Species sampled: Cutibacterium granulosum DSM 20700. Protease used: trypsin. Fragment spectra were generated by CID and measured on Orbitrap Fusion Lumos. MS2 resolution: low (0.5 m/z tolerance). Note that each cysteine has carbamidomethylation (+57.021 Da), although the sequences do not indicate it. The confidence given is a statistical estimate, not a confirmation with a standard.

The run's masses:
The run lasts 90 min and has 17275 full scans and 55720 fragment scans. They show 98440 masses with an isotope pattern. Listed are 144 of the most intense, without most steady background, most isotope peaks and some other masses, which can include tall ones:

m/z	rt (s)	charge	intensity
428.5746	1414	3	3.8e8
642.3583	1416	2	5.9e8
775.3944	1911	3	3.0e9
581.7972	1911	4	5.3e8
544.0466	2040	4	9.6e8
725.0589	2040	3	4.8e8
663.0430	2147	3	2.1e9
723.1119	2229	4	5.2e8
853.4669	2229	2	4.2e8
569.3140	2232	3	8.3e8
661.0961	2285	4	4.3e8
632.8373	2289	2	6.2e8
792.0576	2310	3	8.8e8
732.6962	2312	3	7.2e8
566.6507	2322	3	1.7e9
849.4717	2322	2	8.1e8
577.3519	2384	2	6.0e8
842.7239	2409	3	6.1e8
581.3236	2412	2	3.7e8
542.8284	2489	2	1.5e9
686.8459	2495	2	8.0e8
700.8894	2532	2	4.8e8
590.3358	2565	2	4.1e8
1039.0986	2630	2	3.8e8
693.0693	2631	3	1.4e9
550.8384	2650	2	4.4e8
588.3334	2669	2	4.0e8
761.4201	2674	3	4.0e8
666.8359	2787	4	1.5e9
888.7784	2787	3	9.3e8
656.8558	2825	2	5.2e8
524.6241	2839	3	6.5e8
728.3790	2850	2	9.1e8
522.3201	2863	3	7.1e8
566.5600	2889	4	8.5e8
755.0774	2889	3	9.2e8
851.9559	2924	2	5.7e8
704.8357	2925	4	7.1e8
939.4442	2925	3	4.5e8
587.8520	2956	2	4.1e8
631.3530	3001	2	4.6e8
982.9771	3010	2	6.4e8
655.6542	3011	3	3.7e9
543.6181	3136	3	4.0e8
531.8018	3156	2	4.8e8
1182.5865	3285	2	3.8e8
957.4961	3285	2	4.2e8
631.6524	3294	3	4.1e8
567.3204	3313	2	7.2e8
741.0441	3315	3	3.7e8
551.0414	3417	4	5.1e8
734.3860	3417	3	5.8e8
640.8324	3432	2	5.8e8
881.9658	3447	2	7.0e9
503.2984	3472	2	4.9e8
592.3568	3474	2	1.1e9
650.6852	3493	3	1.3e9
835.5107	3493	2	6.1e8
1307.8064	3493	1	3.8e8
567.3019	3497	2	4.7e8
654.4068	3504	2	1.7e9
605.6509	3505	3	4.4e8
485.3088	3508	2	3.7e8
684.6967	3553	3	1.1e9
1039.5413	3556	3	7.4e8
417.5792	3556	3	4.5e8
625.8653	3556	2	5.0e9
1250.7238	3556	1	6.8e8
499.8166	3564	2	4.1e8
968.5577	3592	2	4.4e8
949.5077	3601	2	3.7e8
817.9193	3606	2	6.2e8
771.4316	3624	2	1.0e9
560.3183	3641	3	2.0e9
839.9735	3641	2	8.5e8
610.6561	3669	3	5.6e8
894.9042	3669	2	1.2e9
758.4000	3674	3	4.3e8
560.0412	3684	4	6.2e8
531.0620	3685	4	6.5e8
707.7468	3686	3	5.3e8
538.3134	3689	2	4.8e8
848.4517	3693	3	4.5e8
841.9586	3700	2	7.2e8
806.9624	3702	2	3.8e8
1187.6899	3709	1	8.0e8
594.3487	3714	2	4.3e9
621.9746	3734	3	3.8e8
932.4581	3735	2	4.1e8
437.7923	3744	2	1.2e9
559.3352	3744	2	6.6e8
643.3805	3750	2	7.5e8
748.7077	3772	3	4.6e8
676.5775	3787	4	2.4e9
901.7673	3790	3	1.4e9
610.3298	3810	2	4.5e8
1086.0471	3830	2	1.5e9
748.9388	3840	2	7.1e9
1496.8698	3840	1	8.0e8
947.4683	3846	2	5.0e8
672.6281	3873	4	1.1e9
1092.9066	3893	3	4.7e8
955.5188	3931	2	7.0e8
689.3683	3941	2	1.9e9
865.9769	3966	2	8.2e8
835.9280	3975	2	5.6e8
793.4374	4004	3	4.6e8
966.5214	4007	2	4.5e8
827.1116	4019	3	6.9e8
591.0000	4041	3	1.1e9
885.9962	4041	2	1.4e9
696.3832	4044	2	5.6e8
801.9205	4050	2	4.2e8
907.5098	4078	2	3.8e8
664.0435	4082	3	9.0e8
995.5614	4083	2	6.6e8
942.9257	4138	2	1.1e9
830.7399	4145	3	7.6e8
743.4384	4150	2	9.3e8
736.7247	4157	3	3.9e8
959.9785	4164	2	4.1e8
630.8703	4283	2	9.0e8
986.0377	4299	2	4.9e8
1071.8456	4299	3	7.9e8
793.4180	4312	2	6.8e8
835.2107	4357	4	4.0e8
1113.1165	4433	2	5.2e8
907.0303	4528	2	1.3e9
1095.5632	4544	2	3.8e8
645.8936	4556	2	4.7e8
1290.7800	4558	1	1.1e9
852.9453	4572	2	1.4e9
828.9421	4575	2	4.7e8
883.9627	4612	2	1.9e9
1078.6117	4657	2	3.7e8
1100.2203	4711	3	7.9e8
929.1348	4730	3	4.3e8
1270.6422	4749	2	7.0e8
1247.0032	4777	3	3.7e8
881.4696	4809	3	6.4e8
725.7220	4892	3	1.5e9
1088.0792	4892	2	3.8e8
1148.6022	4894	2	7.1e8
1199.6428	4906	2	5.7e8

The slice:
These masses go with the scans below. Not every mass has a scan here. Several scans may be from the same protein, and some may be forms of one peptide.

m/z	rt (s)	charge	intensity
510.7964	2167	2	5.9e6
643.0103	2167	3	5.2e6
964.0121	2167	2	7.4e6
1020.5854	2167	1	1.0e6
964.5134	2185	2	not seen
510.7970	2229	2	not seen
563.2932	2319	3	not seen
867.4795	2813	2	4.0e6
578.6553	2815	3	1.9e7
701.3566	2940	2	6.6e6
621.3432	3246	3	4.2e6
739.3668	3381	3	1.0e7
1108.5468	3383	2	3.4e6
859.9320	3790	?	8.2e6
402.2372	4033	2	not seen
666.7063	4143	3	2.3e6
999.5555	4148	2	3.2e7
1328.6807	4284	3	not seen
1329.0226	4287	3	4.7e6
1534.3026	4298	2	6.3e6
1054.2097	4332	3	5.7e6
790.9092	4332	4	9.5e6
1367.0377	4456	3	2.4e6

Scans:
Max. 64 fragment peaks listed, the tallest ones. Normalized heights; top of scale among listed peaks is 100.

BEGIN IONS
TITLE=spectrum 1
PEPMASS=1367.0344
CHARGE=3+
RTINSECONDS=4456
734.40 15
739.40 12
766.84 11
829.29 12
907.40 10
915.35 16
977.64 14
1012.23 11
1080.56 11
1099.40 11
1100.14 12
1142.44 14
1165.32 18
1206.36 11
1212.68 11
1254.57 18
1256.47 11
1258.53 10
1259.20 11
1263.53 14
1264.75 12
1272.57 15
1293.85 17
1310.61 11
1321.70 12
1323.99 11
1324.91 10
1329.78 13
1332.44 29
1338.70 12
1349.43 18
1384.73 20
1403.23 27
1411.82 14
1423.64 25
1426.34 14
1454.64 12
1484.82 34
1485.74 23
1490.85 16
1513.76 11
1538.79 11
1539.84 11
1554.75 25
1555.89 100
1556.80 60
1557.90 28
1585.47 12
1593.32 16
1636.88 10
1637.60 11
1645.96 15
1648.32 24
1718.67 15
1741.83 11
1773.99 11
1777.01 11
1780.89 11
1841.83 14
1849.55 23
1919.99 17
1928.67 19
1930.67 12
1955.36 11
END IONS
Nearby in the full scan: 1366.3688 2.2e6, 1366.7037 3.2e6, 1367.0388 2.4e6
Sequence: no peptide assigned

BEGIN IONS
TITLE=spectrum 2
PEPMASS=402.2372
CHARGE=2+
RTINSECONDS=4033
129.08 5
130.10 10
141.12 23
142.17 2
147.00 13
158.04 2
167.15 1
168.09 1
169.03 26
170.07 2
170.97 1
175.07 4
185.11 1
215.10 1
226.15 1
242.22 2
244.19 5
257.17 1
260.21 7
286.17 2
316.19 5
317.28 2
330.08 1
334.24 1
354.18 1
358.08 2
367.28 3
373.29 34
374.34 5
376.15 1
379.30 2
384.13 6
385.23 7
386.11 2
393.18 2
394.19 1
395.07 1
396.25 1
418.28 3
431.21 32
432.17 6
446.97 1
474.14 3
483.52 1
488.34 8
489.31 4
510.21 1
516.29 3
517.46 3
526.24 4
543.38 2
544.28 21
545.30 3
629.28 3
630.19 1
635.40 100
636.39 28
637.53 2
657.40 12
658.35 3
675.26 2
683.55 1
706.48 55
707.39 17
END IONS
Sequence: unknown

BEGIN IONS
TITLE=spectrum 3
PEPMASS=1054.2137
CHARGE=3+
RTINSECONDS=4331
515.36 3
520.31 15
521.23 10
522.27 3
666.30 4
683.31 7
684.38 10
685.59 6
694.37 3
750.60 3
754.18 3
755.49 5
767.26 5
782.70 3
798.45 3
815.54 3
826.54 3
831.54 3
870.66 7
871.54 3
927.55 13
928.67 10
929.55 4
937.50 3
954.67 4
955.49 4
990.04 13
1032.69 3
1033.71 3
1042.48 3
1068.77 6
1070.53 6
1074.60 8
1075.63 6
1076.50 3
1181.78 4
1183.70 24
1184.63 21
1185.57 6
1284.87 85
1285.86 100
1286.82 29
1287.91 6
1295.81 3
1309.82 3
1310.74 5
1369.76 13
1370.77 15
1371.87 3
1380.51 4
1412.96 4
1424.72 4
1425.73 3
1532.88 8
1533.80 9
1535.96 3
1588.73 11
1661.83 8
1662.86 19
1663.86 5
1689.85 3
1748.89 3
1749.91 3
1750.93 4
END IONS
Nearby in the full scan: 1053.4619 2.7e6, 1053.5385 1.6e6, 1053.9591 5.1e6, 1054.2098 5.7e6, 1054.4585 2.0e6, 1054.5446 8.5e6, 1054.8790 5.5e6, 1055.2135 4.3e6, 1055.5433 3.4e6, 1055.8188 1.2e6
Sequence: VAEGPSREELDWYESKPLFGWSVLIPR - near certain
From: Uroporphyrinogen-III synthase (H641_05425, U1GF16)
Assigned peaks:
| m/z | ion |
|---|---|
| 1284.87 | y11 |
| 1183.70 | b11 |
| 1184.63 | b11 isotope |
| 927.55 | y8 or a9 |
| 1369.76 | b12 |
| 684.38 | y6 |
| 1533.80 | b13 isotope |
| 1661.83 | b14 |
| 1532.88 | b13 |
| 1074.60 | y9 |
| 870.66 | y7 |
| 1068.77 | b10 |
| 1075.63 | y9 isotope |
| 1310.74 | y21^2 |
| 955.49 | b9 |
| 1412.96 | y12 |
| 831.54 | b14^2 |
| 1749.91 | b15 isotope |
| 826.54 | b8 |
| 1748.89 | b15 |
| 750.60 | y13^2 |
| 871.54 | y7 isotope |
| 937.50 | b9-H2O |

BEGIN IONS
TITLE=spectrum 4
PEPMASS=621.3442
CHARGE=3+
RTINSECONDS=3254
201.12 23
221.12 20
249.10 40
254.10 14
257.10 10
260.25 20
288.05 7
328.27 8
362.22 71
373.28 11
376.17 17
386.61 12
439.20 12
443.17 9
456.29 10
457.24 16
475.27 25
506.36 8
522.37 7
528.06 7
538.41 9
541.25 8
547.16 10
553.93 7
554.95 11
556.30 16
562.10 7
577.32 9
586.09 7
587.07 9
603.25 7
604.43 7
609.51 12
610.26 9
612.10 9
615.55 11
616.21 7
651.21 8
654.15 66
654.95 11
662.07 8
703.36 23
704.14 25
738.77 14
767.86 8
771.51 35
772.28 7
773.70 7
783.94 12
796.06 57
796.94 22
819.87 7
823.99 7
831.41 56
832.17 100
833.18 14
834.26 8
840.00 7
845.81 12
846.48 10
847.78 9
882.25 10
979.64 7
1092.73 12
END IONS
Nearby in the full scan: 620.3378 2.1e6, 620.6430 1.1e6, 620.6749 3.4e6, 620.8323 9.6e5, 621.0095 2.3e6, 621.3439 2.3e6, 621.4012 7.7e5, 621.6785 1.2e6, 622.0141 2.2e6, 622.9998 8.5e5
Sequence: VTAGQVPLLVDHAIESGR - near certain
From: Uroporphyrinogen-III synthase (H641_05425, U1GF16)
Assigned peaks:
| m/z | ion |
|---|---|
| 654.15 | y12^2 |
| 796.06 | y15^2 |
| 831.41 | y16^2 |
| 201.12 | b2 |
| 703.36 | y13^2 |
| 556.30 | b6 |
| 457.24 | b5 |
| 254.10 | b3-H2O |
| 439.20 | b5-H2O |
| 554.95 | y16^3 |
| 882.25 | y17^2 |
| 538.41 | b11-H2O^2 or b6-H2O |
| 767.86 | y14^2 |
| 616.21 | b12^2 |

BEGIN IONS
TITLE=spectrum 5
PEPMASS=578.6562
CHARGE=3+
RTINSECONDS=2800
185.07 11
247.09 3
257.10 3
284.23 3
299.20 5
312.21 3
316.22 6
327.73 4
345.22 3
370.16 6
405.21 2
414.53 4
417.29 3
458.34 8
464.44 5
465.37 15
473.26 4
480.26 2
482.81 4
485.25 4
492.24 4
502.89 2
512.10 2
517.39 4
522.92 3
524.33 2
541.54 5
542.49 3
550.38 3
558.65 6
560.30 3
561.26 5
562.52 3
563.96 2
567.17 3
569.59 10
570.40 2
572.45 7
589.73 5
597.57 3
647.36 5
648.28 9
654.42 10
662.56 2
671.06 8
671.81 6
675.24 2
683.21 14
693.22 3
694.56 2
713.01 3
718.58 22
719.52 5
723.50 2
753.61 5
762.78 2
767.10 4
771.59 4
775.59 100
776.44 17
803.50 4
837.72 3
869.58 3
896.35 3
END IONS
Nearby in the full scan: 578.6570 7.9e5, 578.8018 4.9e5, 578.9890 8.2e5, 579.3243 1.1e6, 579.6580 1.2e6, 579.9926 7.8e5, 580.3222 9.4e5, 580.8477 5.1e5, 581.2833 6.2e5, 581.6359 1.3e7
Sequence: AINAAQVIVLTCPAHR - very likely
From: Uroporphyrinogen-III synthase (H641_05425, U1GF16)
Assigned peaks:
| m/z | ion |
|---|---|
| 775.59 | y14^2 |
| 718.58 | y13^2 |
| 683.21 | y12^2 |
| 185.07 | b2 |
| 569.59 | b6 |
| 370.16 | b4 |
| 299.20 | b3 |
| 312.21 | y2 |
| 480.26 | y4 |
| 570.40 | b6 isotope |

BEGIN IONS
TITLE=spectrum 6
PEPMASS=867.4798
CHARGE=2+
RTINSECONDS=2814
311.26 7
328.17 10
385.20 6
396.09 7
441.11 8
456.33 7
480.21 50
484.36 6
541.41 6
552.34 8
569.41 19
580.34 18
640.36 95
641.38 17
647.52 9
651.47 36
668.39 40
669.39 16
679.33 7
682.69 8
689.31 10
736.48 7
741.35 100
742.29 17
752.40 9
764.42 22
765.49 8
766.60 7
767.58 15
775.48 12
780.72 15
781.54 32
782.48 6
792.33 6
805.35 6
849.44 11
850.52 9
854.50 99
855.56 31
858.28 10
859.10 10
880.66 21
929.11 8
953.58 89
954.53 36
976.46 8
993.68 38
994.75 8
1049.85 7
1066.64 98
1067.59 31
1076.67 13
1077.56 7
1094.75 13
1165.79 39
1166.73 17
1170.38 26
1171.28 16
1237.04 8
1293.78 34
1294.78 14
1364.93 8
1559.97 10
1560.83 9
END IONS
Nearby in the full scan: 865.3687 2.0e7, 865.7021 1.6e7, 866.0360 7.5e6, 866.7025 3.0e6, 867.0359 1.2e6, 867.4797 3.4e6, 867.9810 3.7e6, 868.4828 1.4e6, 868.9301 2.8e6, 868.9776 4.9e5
Same neutral mass as scan 5, in a different charge state and at about the same time. Shared peaks include scan 5's b6, y4 and y14^2.
Sequence: AINAAQVIVLTCPAHR - near certain
From: Uroporphyrinogen-III synthase (H641_05425, U1GF16)
Assigned peaks:
| m/z | ion |
|---|---|
| 741.35 | y6 |
| 854.50 | y7 |
| 1066.64 | y9 |
| 640.36 | y5 |
| 953.58 | y8 |
| 480.21 | y4 |
| 668.39 | b7 |
| 1165.79 | y10 |
| 993.68 | b10 |
| 954.53 | y8 isotope |
| 651.47 | b7-NH3 |
| 1293.78 | y11 |
| 781.54 | b8 |
| 855.56 | y7 isotope |
| 1067.59 | y9 isotope |
| 764.42 | b8-NH3 |
| 880.66 | b9 |
| 569.41 | b6 |
| 641.38 | y5 isotope |
| 742.29 | y6 isotope |
| 1166.73 | y10 isotope |
| 669.39 | b7 isotope |
| 780.72 | b15^2 |
| 1294.78 | y11 isotope |
| 1076.67 | b11-H2O |
| 1094.75 | b11 |
| 775.48 | y14^2 |
| 1559.97 | b15 |
| 1560.83 | b15 isotope |
| 647.52 | y11^2 |
| 1364.93 | y12 |
| 552.34 | b6-NH3 |
| 765.49 | b8-NH3 isotope |
| 994.75 | b10 isotope |
| 1077.56 | b11-H2O isotope |
| 541.41 | a6 |
| 782.48 | b8 isotope |

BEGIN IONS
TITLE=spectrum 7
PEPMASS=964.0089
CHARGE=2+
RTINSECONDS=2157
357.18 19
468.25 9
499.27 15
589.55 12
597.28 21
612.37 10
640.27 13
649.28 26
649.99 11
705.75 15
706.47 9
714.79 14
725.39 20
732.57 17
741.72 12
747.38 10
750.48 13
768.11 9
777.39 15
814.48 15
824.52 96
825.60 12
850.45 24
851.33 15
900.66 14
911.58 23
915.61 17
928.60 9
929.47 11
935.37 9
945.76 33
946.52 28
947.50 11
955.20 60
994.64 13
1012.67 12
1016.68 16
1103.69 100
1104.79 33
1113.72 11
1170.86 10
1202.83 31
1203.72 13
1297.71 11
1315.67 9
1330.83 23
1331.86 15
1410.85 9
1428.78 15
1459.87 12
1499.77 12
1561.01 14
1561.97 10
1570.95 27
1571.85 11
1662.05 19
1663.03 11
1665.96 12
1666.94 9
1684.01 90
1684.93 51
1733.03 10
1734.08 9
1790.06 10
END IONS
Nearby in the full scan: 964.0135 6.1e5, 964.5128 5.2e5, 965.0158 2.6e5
Sequence: HGATTEQVSTTTTLAALPK - near certain
From: Uroporphyrinogen-III synthase (H641_05425, U1GF16)
Assigned peaks:
| m/z | ion |
|---|---|
| 1103.69 | y11 |
| 824.52 | b8 |
| 1684.01 | b17 |
| 955.20 | prec-H2O^2 |
| 1684.93 | b17 isotope |
| 1104.79 | y11 isotope |
| 1202.83 | y12 |
| 1570.95 | b16 |
| 1330.83 | y13 |
| 911.58 | b9 |
| 597.28 | b6 |
| 725.39 | b7 |
| 1662.05 | y16 |
| 357.18 | y3 |
| 915.61 | y9 |
| 1016.68 | y10 |
| 499.27 | y5 |
| 814.48 | y8 |
| 1428.78 | b14 |
| 1331.86 | y13 isotope |
| 1561.01 | y15 |
| 750.48 | b15^2 |
| 994.64 | b10-H2O |
| 1203.72 | y12 isotope |
| 1499.77 | b15 |
| 1012.67 | b10 |
| 1665.96 | b17-H2O |
| 1459.87 | y14 |
| 825.60 | b8 isotope |
| 1571.85 | b16 isotope |
| 1663.03 | y16 isotope |
| 1113.72 | b11 |
| 1297.71 | b13-H2O |
| 1733.03 | y17 |
| 1561.97 | y15 isotope |
| 612.37 | y6 |
| 1790.06 | y18 |
| 1410.85 | b14-H2O |
| 1734.08 | y17 isotope |
| 468.25 | b5 |
| 1315.67 | b13 |

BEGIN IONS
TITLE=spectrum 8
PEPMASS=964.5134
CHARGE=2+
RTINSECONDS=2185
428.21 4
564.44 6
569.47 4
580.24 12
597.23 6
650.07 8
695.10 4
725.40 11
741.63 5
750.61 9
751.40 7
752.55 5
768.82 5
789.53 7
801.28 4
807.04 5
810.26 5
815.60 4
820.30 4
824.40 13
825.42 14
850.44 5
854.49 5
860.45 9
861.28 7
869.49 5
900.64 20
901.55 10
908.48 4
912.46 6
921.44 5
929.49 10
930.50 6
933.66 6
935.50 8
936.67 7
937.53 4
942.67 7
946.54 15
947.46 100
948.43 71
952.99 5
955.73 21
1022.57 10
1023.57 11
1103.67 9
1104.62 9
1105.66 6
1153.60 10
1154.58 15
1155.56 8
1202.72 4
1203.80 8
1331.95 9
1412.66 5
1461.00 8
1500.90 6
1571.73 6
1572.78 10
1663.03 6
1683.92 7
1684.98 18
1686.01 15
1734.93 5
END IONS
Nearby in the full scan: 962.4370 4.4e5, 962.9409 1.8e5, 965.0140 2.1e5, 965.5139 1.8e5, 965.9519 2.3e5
Sequence: HGATTEQVSTTTTLAALPK picked at isotope +1 - toss-up / HGATTEQ(deam)VSTTTTLAALPK - long shot
A deamidated peptide is hard to tell from a heavier isotope of the unmodified one.
From: Uroporphyrinogen-III synthase (H641_05425, U1GF16), if the peptide is right
Assigned peaks, assuming the first:
| m/z | ion |
|---|---|
| 824.40 | b8 |
| 580.24 | b6-NH3 |
| 725.40 | b7 |
| 1103.67 | y11 |
| 750.61 | b15^2 |
| 1683.92 | b17 |
| 597.23 | b6 |
| 1202.72 | y12 |
| 428.21 | y4 |
| 569.47 | a6 |

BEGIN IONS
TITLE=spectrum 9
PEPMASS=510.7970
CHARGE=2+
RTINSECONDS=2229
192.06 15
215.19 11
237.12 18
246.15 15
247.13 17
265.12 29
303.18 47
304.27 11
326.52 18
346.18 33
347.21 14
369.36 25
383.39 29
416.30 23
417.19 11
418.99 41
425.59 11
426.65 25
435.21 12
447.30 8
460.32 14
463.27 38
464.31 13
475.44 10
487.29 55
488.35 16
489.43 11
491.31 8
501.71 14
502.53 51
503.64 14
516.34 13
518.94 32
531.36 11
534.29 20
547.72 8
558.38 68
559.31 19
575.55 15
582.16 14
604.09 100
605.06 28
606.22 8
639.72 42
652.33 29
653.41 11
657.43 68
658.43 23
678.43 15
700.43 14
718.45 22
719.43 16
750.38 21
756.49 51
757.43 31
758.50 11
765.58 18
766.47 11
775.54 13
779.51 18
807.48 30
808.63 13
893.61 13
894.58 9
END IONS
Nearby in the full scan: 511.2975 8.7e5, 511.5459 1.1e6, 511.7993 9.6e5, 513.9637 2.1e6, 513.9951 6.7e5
Sequence: YTVVAAIGAR - near certain
From: Uroporphyrinogen-III synthase (H641_05425, U1GF16)
Assigned peaks:
| m/z | ion |
|---|---|
| 657.43 | y7 |
| 558.38 | y6 |
| 487.29 | y5 |
| 756.49 | y8 |
| 303.18 | y3 |
| 463.27 | b4 |
| 346.18 | b3-H2O |
| 757.43 | y8 isotope |
| 265.12 | b2 |
| 658.43 | y7 isotope |
| 416.30 | y4 |
| 718.45 | b7 |
| 534.29 | b5 |
| 559.31 | y6 isotope |
| 237.12 | a2 |
| 247.13 | b2-H2O |
| 488.35 | y5 isotope |
| 246.15 | y2 |
| 700.43 | b7-H2O |
| 501.71 | prec-H2O^2 |
| 516.34 | b5-H2O |
| 775.54 | b8 |
| 464.31 | b4 isotope |
| 435.21 | a4 |

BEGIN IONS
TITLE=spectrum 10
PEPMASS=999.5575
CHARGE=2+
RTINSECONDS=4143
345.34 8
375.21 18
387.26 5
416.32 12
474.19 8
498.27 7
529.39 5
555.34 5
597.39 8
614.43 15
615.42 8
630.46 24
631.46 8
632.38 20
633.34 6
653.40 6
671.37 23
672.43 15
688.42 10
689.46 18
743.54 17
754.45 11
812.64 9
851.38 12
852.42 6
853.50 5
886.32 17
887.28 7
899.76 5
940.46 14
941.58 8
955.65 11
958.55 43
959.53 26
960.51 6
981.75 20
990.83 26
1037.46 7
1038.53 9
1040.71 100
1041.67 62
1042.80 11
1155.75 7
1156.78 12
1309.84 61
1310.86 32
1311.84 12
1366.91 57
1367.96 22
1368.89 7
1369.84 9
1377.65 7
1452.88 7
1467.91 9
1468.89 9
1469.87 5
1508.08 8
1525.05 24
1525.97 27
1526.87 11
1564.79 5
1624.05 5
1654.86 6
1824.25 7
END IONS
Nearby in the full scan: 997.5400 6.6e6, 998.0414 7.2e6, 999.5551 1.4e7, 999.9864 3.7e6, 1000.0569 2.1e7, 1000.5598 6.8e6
Sequence: VQFVGTGPGDPSLLTIAAVR - near certain
From: Uroporphyrinogen-III synthase (H641_05425, U1GF16)
Assigned peaks:
| m/z | ion |
|---|---|
| 1040.71 | y10 |
| 1041.67 | y10 isotope |
| 1309.84 | y13 |
| 1366.91 | y14 |
| 958.55 | b10 |
| 1310.86 | y13 isotope |
| 1525.97 | y16 isotope |
| 990.83 | prec-H2O^2 |
| 959.53 | b10 isotope |
| 630.46 | y6 |
| 1525.05 | y16 |
| 671.37 | b7-H2O |
| 1367.96 | y14 isotope |
| 632.38 | b6 |
| 689.46 | b7 |
| 375.21 | b3 |
| 743.54 | y7 |
| 886.32 | y18^2 |
| 614.43 | b6-H2O |
| 940.46 | b10-H2O |
| 416.32 | y4 |
| 812.64 | y17^2 |
| 1038.53 | b11-NH3 |
| 1468.89 | y15 isotope |
| 1467.91 | y15 |
| 345.34 | y3 |
| 474.19 | b4 |
| 631.46 | y6 isotope |
| 1037.46 | b11-H2O |
| 1452.88 | b15-NH3 |
| 1155.75 | y11 |
| 1824.25 | b19 |
| 633.34 | b6 isotope |
| 1564.79 | b16-H2O |
| 529.39 | y5 |
| 1469.87 | b15 |
| 1624.05 | y17 |

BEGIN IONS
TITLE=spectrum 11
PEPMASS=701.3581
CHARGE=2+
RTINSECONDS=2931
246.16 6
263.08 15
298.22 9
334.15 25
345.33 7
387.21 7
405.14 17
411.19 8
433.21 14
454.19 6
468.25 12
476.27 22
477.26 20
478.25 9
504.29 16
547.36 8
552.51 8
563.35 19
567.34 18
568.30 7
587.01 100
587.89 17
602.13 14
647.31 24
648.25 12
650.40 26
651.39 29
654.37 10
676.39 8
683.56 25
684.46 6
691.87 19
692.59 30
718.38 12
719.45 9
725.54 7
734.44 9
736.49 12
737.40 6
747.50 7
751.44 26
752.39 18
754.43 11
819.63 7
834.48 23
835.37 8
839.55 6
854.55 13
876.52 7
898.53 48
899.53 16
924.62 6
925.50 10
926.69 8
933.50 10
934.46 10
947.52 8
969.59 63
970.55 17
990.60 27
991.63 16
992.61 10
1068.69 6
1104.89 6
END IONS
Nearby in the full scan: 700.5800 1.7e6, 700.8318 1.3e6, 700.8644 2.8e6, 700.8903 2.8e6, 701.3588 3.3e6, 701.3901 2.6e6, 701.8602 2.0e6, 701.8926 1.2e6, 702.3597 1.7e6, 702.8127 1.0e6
Sequence: FDAVAFTSSTTVR - near certain
From: Uroporphyrinogen-III synthase (H641_05425, U1GF16)
Assigned peaks:
| m/z | ion |
|---|---|
| 969.59 | y9 |
| 898.53 | y8 |
| 692.59 | prec-H2O^2 |
| 651.39 | b6 |
| 650.40 | y6 |
| 751.44 | y7 |
| 334.15 | b3 |
| 476.27 | y4 or a5 |
| 563.35 | y5 |
| 970.55 | y9 isotope |
| 504.29 | b5 |
| 899.53 | y8 isotope |
| 263.08 | b2 |
| 433.21 | b4 |
| 734.44 | b7-H2O or y7-NH3 |
| 1068.69 | y10 |
| 246.16 | b2-NH3 |
| 839.55 | b8 |

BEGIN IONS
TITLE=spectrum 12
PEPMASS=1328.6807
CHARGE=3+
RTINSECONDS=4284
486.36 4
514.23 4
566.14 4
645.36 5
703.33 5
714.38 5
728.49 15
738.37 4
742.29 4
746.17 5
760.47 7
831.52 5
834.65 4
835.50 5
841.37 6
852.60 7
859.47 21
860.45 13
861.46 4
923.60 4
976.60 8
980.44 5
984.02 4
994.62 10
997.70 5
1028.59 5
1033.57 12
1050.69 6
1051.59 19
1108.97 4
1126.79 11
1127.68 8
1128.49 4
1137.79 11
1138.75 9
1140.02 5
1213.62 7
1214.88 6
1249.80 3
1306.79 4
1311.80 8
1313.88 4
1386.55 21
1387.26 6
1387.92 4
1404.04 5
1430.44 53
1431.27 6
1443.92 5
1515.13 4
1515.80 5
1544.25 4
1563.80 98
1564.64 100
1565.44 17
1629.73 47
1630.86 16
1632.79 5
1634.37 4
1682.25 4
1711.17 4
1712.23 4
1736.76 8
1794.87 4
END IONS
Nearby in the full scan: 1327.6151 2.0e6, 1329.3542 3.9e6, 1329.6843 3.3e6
Sequence: ADIDVDVMPGISPLTSVPEYAGVTLHGHDVQLIGPTAAK - very likely
From: Uroporphyrinogen-III synthase (H641_05425, U1GF16)
Assigned peaks:
| m/z | ion |
|---|---|
| 1563.80 | y31^2 |
| 859.47 | b8 |
| 1386.55 | y27^2 |
| 728.49 | b7 |
| 860.45 | b8 isotope |
| 1137.79 | y22^2 |
| 1126.79 | b11 |
| 1127.68 | b11 isotope |
| 1213.62 | b12 |
| 1050.69 | b20^2 |
| 1214.88 | b24^2 |
| 997.70 | y10 |
| 1443.92 | y14 |
| 831.52 | a8 |
| 514.23 | b5 |
| 1306.79 | y13 |
| 1515.13 | y30^2 |
| 486.36 | a5 |
| 1249.80 | y12 |

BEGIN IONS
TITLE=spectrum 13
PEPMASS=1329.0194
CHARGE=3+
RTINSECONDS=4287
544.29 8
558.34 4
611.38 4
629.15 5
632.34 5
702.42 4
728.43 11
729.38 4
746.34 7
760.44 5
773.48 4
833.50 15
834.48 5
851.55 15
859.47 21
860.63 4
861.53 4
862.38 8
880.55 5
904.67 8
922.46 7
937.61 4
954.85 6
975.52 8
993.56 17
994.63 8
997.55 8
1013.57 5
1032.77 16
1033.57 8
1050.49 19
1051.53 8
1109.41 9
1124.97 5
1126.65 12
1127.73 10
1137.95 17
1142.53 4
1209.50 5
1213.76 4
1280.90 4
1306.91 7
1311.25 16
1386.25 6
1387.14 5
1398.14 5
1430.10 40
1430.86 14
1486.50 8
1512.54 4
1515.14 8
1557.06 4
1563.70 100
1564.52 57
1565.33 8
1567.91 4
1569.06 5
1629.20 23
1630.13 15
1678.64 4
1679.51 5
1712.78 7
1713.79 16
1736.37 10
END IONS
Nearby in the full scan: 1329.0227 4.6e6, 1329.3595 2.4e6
Sequence: ADIDVDVMPGISPLTSVPEYAGVTLHGHDVQLIGPTAAK picked at isotope +1 - very likely
From: Uroporphyrinogen-III synthase (H641_05425, U1GF16)
Assigned peaks:
| m/z | ion |
|---|---|
| 1563.70 | y31^2 |
| 1430.10 | y28^2 |
| 1629.20 | y32^2 |
| 859.47 | b8 |
| 1050.49 | b20^2 |
| 1137.95 | y22^2 |
| 1126.65 | b11 |
| 728.43 | b7 |
| 1736.37 | y34^2 |
| 1127.73 | b11 isotope |
| 1486.50 | y29^2 |
| 544.29 | y6 |
| 997.55 | y10 |
| 1515.14 | y30^2 |
| 1306.91 | y13 |
| 1386.25 | y27^2 |
| 1013.57 | b10 |
| 880.55 | y9-H2O |
| 1213.76 | b12 |
| 1678.64 | y33^2 |
| 729.38 | b7 isotope |
| 1557.06 | y15 |
| 611.38 | b6-H2O |
| 860.63 | b8 isotope |

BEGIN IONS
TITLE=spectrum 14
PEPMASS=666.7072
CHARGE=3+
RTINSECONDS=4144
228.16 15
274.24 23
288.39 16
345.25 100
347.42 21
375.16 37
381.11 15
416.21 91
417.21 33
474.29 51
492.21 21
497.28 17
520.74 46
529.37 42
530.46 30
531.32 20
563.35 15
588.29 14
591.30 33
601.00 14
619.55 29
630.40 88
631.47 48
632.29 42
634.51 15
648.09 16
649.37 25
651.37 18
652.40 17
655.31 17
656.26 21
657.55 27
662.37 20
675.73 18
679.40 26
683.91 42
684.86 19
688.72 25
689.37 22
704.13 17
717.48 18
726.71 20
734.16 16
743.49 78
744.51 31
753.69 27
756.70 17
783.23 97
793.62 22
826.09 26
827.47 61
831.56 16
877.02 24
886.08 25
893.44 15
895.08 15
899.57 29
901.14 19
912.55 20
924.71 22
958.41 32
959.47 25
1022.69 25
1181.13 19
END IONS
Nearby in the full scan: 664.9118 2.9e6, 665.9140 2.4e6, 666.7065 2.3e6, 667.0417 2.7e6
The same neutral mass as scan 10, at another charge and at about the same time. Shared peaks include scan 10's b7, b10, y3, y4, y5, y6, y7 and y18^2.
Sequence: VQFVGTGPGDPSLLTIAAVR - near certain
From: Uroporphyrinogen-III synthase (H641_05425, U1GF16)
Assigned peaks:
| m/z | ion |
|---|---|
| 345.25 | y3 |
| 416.21 | y4 |
| 630.40 | y6 |
| 743.49 | y7 |
| 827.47 | b17^2 |
| 474.29 | b4 |
| 631.47 | y6 isotope |
| 520.74 | y10^2 |
| 683.91 | y14^2 |
| 529.37 | y5 |
| 375.16 | b3 |
| 417.21 | y4 isotope |
| 958.41 | b10 |
| 744.51 | y7 isotope |
| 619.55 | b13-H2O^2 |
| 959.47 | b10 isotope |
| 886.08 | y18^2 |
| 1022.69 | y10-H2O |
| 274.24 | y2 |
| 689.37 | b7 |
| 912.55 | b19^2 |
| 655.31 | y13^2 |
| 228.16 | b2 |

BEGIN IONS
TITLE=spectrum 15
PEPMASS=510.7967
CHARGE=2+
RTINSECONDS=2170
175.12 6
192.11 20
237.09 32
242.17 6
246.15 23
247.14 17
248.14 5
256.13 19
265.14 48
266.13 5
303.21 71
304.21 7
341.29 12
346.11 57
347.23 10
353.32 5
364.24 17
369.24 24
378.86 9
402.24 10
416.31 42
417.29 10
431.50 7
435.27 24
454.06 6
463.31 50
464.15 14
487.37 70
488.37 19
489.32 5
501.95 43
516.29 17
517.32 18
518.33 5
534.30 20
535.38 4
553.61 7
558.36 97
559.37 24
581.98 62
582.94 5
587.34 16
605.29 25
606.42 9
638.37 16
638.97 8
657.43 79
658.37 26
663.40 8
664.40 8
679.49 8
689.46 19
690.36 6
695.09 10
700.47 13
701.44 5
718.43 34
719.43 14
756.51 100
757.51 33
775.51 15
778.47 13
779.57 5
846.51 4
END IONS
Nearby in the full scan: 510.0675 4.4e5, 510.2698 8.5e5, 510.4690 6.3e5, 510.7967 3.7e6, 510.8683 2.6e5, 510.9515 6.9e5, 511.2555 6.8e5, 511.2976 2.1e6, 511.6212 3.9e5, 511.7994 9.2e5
Same precursor as scan 9. Shared peaks include scan 9's b8, y2, y3, y4, y5, y6, y7 and y8.
Sequence: YTVVAAIGAR - near certain
From: Uroporphyrinogen-III synthase (H641_05425, U1GF16)
Assigned peaks:
| m/z | ion |
|---|---|
| 756.51 | y8 |
| 558.36 | y6 |
| 657.43 | y7 |
| 303.21 | y3 |
| 487.37 | y5 |
| 346.11 | b3-H2O |
| 463.31 | b4 |
| 265.14 | b2 |
| 501.95 | prec-H2O^2 |
| 416.31 | y4 |
| 718.43 | b7 |
| 757.51 | y8 isotope |
| 237.09 | a2 |
| 658.37 | y7 isotope |
| 605.29 | b6 |
| 435.27 | a4 |
| 559.37 | y6 isotope |
| 246.15 | y2 |
| 534.30 | b5 |
| 488.37 | y5 isotope |
| 364.24 | b3 |
| 516.29 | b5-H2O |
| 587.34 | b6-H2O |
| 775.51 | b8 |
| 464.15 | b4 isotope |
| 719.43 | b7 isotope |
| 700.47 | b7-H2O |
| 417.29 | y4 isotope |
| 606.42 | b6 isotope |
| 378.86 | y8^2 |
| 175.12 | y1 |
| 535.38 | b5 isotope |
| 846.51 | b9 |

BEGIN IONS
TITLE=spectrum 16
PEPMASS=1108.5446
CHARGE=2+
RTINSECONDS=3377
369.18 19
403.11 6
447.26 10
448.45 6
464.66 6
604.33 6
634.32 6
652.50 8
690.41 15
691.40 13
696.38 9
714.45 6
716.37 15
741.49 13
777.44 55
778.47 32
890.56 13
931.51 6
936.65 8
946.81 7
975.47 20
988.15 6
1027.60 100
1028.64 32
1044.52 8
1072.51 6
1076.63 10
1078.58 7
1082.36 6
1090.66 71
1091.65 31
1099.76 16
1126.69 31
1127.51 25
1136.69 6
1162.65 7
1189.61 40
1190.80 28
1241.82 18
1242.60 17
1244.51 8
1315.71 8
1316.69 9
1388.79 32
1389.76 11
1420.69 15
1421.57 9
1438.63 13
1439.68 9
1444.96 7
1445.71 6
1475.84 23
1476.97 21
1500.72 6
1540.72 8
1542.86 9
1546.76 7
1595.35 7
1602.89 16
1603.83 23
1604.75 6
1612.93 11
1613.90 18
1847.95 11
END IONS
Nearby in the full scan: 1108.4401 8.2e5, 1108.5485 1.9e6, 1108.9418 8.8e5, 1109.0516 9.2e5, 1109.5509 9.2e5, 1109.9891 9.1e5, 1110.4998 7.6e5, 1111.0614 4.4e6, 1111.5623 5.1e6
Sequence: LQAYGAHSFDVPTISMEPPR - very likely
From: Uroporphyrinogen-III synthase (H641_05425, U1GF16)
Assigned peaks:
| m/z | ion |
|---|---|
| 1027.60 | y9 |
| 1090.66 | b10 |
| 1189.61 | b11 |
| 1388.79 | y12 |
| 1028.64 | y9 isotope |
| 1091.65 | b10 isotope |
| 1126.69 | y10 |
| 1190.80 | b11 isotope |
| 1127.51 | y10 isotope |
| 1475.84 | y13 |
| 1476.97 | y13 isotope |
| 975.47 | b9 |
| 369.18 | y3 |
| 1241.82 | y11 |
| 1099.76 | prec-H2O^2 |
| 716.37 | y6 |
| 741.49 | b7 |
| 1612.93 | y14 |
| 1847.95 | b17 |
| 1389.76 | y12 isotope |
| 604.33 | b6 |
| 1072.51 | b10-H2O |
| 1500.72 | b14 |
| 988.15 | y18^2 |

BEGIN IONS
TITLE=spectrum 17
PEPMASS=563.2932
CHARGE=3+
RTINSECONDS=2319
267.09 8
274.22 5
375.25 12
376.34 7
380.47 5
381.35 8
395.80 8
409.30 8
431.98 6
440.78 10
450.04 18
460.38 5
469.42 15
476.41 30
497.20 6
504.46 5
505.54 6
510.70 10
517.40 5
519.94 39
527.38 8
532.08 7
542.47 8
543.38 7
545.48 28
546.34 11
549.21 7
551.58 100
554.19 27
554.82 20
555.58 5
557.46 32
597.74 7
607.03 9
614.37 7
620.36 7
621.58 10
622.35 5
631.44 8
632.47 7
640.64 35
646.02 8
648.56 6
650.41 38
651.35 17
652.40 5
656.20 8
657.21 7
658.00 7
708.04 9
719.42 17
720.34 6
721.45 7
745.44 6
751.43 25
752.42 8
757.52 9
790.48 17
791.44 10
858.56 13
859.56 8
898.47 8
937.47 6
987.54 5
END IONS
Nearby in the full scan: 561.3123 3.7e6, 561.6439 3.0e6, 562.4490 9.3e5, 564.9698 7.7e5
Relative to scan 11, the neutral mass is about 286.16 Da heavier. The peaks in common include that scan's y6, y7 and y8. Shifted by that mass: scan 11's b3 to 620.36 (b6 here), b4 to 719.42 (b7 here), b5 to 790.48 (b8 here), b6 to 937.47 (b9 here).
Sequence: TGKFDAVAFTSSTTVR - near certain
From: Uroporphyrinogen-III synthase (H641_05425, U1GF16)
Assigned peaks:
| m/z | ion |
|---|---|
| 519.94 | b10^2 |
| 650.41 | y6 |
| 557.46 | prec-H2O^3 |
| 476.41 | y4 |
| 751.43 | y7 |
| 450.04 | y8^2 |
| 651.35 | y6 isotope |
| 790.48 | b8 |
| 719.42 | b7 |
| 469.42 | b9^2 |
| 375.25 | y3 |
| 440.78 | y8-H2O^2 |
| 791.44 | b8 isotope |
| 510.70 | y14^3 or b10-H2O^2 |
| 607.03 | b12^2 |
| 708.04 | b14^2 |
| 757.52 | b15^2 |
| 395.80 | b8^2 |
| 752.42 | y7 isotope |
| 898.47 | y8 |
| 620.36 | b6 |
| 720.34 | b7 isotope |
| 937.47 | b9 |
| 274.22 | y2 |

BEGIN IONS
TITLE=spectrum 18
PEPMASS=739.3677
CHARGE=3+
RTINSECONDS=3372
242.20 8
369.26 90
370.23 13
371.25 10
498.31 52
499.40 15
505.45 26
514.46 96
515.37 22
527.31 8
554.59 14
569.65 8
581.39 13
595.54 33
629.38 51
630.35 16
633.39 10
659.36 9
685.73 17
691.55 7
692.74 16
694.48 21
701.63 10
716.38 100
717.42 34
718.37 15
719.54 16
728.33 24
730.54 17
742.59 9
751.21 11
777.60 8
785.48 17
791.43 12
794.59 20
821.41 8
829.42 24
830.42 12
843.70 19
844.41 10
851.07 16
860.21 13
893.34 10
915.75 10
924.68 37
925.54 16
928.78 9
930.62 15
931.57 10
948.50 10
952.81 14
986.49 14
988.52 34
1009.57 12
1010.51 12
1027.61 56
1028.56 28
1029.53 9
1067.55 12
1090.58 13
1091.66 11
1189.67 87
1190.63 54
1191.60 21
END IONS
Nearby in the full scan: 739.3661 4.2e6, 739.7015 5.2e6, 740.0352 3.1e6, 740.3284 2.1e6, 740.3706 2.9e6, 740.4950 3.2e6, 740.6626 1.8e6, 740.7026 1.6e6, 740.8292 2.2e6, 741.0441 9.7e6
The same neutral mass as scan 16, in a different charge state and at about the same time. The peaks in common include that scan's b10, b11, y3, y6 and y9.
Sequence: LQAYGAHSFDVPTISMEPPR - near certain
From: Uroporphyrinogen-III synthase (H641_05425, U1GF16)
Assigned peaks:
| m/z | ion |
|---|---|
| 716.38 | y6 |
| 514.46 | y9^2 |
| 369.26 | y3 |
| 1189.67 | b11 |
| 1027.61 | y9 |
| 1190.63 | b11 isotope |
| 498.31 | y4 |
| 629.38 | y5 |
| 924.68 | b17^2 |
| 717.42 | y6 isotope |
| 595.54 | b11^2 |
| 1028.56 | y9 isotope |
| 829.42 | y7 |
| 694.48 | b13^2 |
| 794.59 | b15^2 |
| 785.48 | b15-H2O^2 |
| 630.35 | y5 isotope |
| 851.07 | b16-H2O^2 |
| 499.40 | y4 isotope |
| 930.62 | y8 |
| 952.81 | y17^2 |
| 1090.58 | b10 |
| 860.21 | b16^2 |
| 370.23 | y3 isotope |
| 1009.57 | y9-H2O |
| 830.42 | y7 isotope |
| 1091.66 | b10 isotope |
| 751.21 | b14^2 |
| 931.57 | y8 isotope |
| 659.36 | y18^3 |
| 242.20 | b2 |

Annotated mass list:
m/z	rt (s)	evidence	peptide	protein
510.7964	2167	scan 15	YTVVAAIGAR	Uroporphyrinogen-III synthase (U1GF16)
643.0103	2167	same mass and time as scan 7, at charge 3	HGATTEQVSTTTTLAALPK	Uroporphyrinogen-III synthase (U1GF16)
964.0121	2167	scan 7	HGATTEQVSTTTTLAALPK	Uroporphyrinogen-III synthase (U1GF16)
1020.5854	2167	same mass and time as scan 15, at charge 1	YTVVAAIGAR	Uroporphyrinogen-III synthase (U1GF16)
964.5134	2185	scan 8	HGATTEQVSTTTTLAALPK picked at isotope +1 (only a guess)	Uroporphyrinogen-III synthase (U1GF16), if the peptide is right
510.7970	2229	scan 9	YTVVAAIGAR	Uroporphyrinogen-III synthase (U1GF16)
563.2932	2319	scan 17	TGKFDAVAFTSSTTVR	Uroporphyrinogen-III synthase (U1GF16)
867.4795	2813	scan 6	AINAAQVIVLTCPAHR	Uroporphyrinogen-III synthase (U1GF16)
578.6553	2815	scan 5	AINAAQVIVLTCPAHR	Uroporphyrinogen-III synthase (U1GF16)
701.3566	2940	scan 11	FDAVAFTSSTTVR	Uroporphyrinogen-III synthase (U1GF16)
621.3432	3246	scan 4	VTAGQVPLLVDHAIESGR	Uroporphyrinogen-III synthase (U1GF16)
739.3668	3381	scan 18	LQAYGAHSFDVPTISMEPPR	Uroporphyrinogen-III synthase (U1GF16)
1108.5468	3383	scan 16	LQAYGAHSFDVPTISMEPPR	Uroporphyrinogen-III synthase (U1GF16)
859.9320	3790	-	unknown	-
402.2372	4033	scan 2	unknown	-
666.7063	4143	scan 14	VQFVGTGPGDPSLLTIAAVR	Uroporphyrinogen-III synthase (U1GF16)
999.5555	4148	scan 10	VQFVGTGPGDPSLLTIAAVR	Uroporphyrinogen-III synthase (U1GF16)
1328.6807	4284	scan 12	ADIDVDVMPGISPLTSVPEYAGVTLHGHDVQLIGPTAAK	Uroporphyrinogen-III synthase (U1GF16)
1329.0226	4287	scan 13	ADIDVDVMPGISPLTSVPEYAGVTLHGHDVQLIGPTAAK picked at isotope +1	Uroporphyrinogen-III synthase (U1GF16)
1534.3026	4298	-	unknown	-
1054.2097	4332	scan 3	VAEGPSREELDWYESKPLFGWSVLIPR	Uroporphyrinogen-III synthase (U1GF16)
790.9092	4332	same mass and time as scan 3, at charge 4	VAEGPSREELDWYESKPLFGWSVLIPR	Uroporphyrinogen-III synthase (U1GF16)
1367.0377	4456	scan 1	unknown	-

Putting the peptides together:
- Scans 3, 4, 5, 6, 7, 9, 10, 11, 12, 13, 14, 15, 16, 17 and 18: 10 peptides of Uroporphyrinogen-III synthase (H641_05425, U1GF16). These scans cover residues 26-61, 133-171, 191-208, 219-237, 257-283, 295-314, 459-474 and 486-495 of its 555 residues. Scan 8 may belong here too.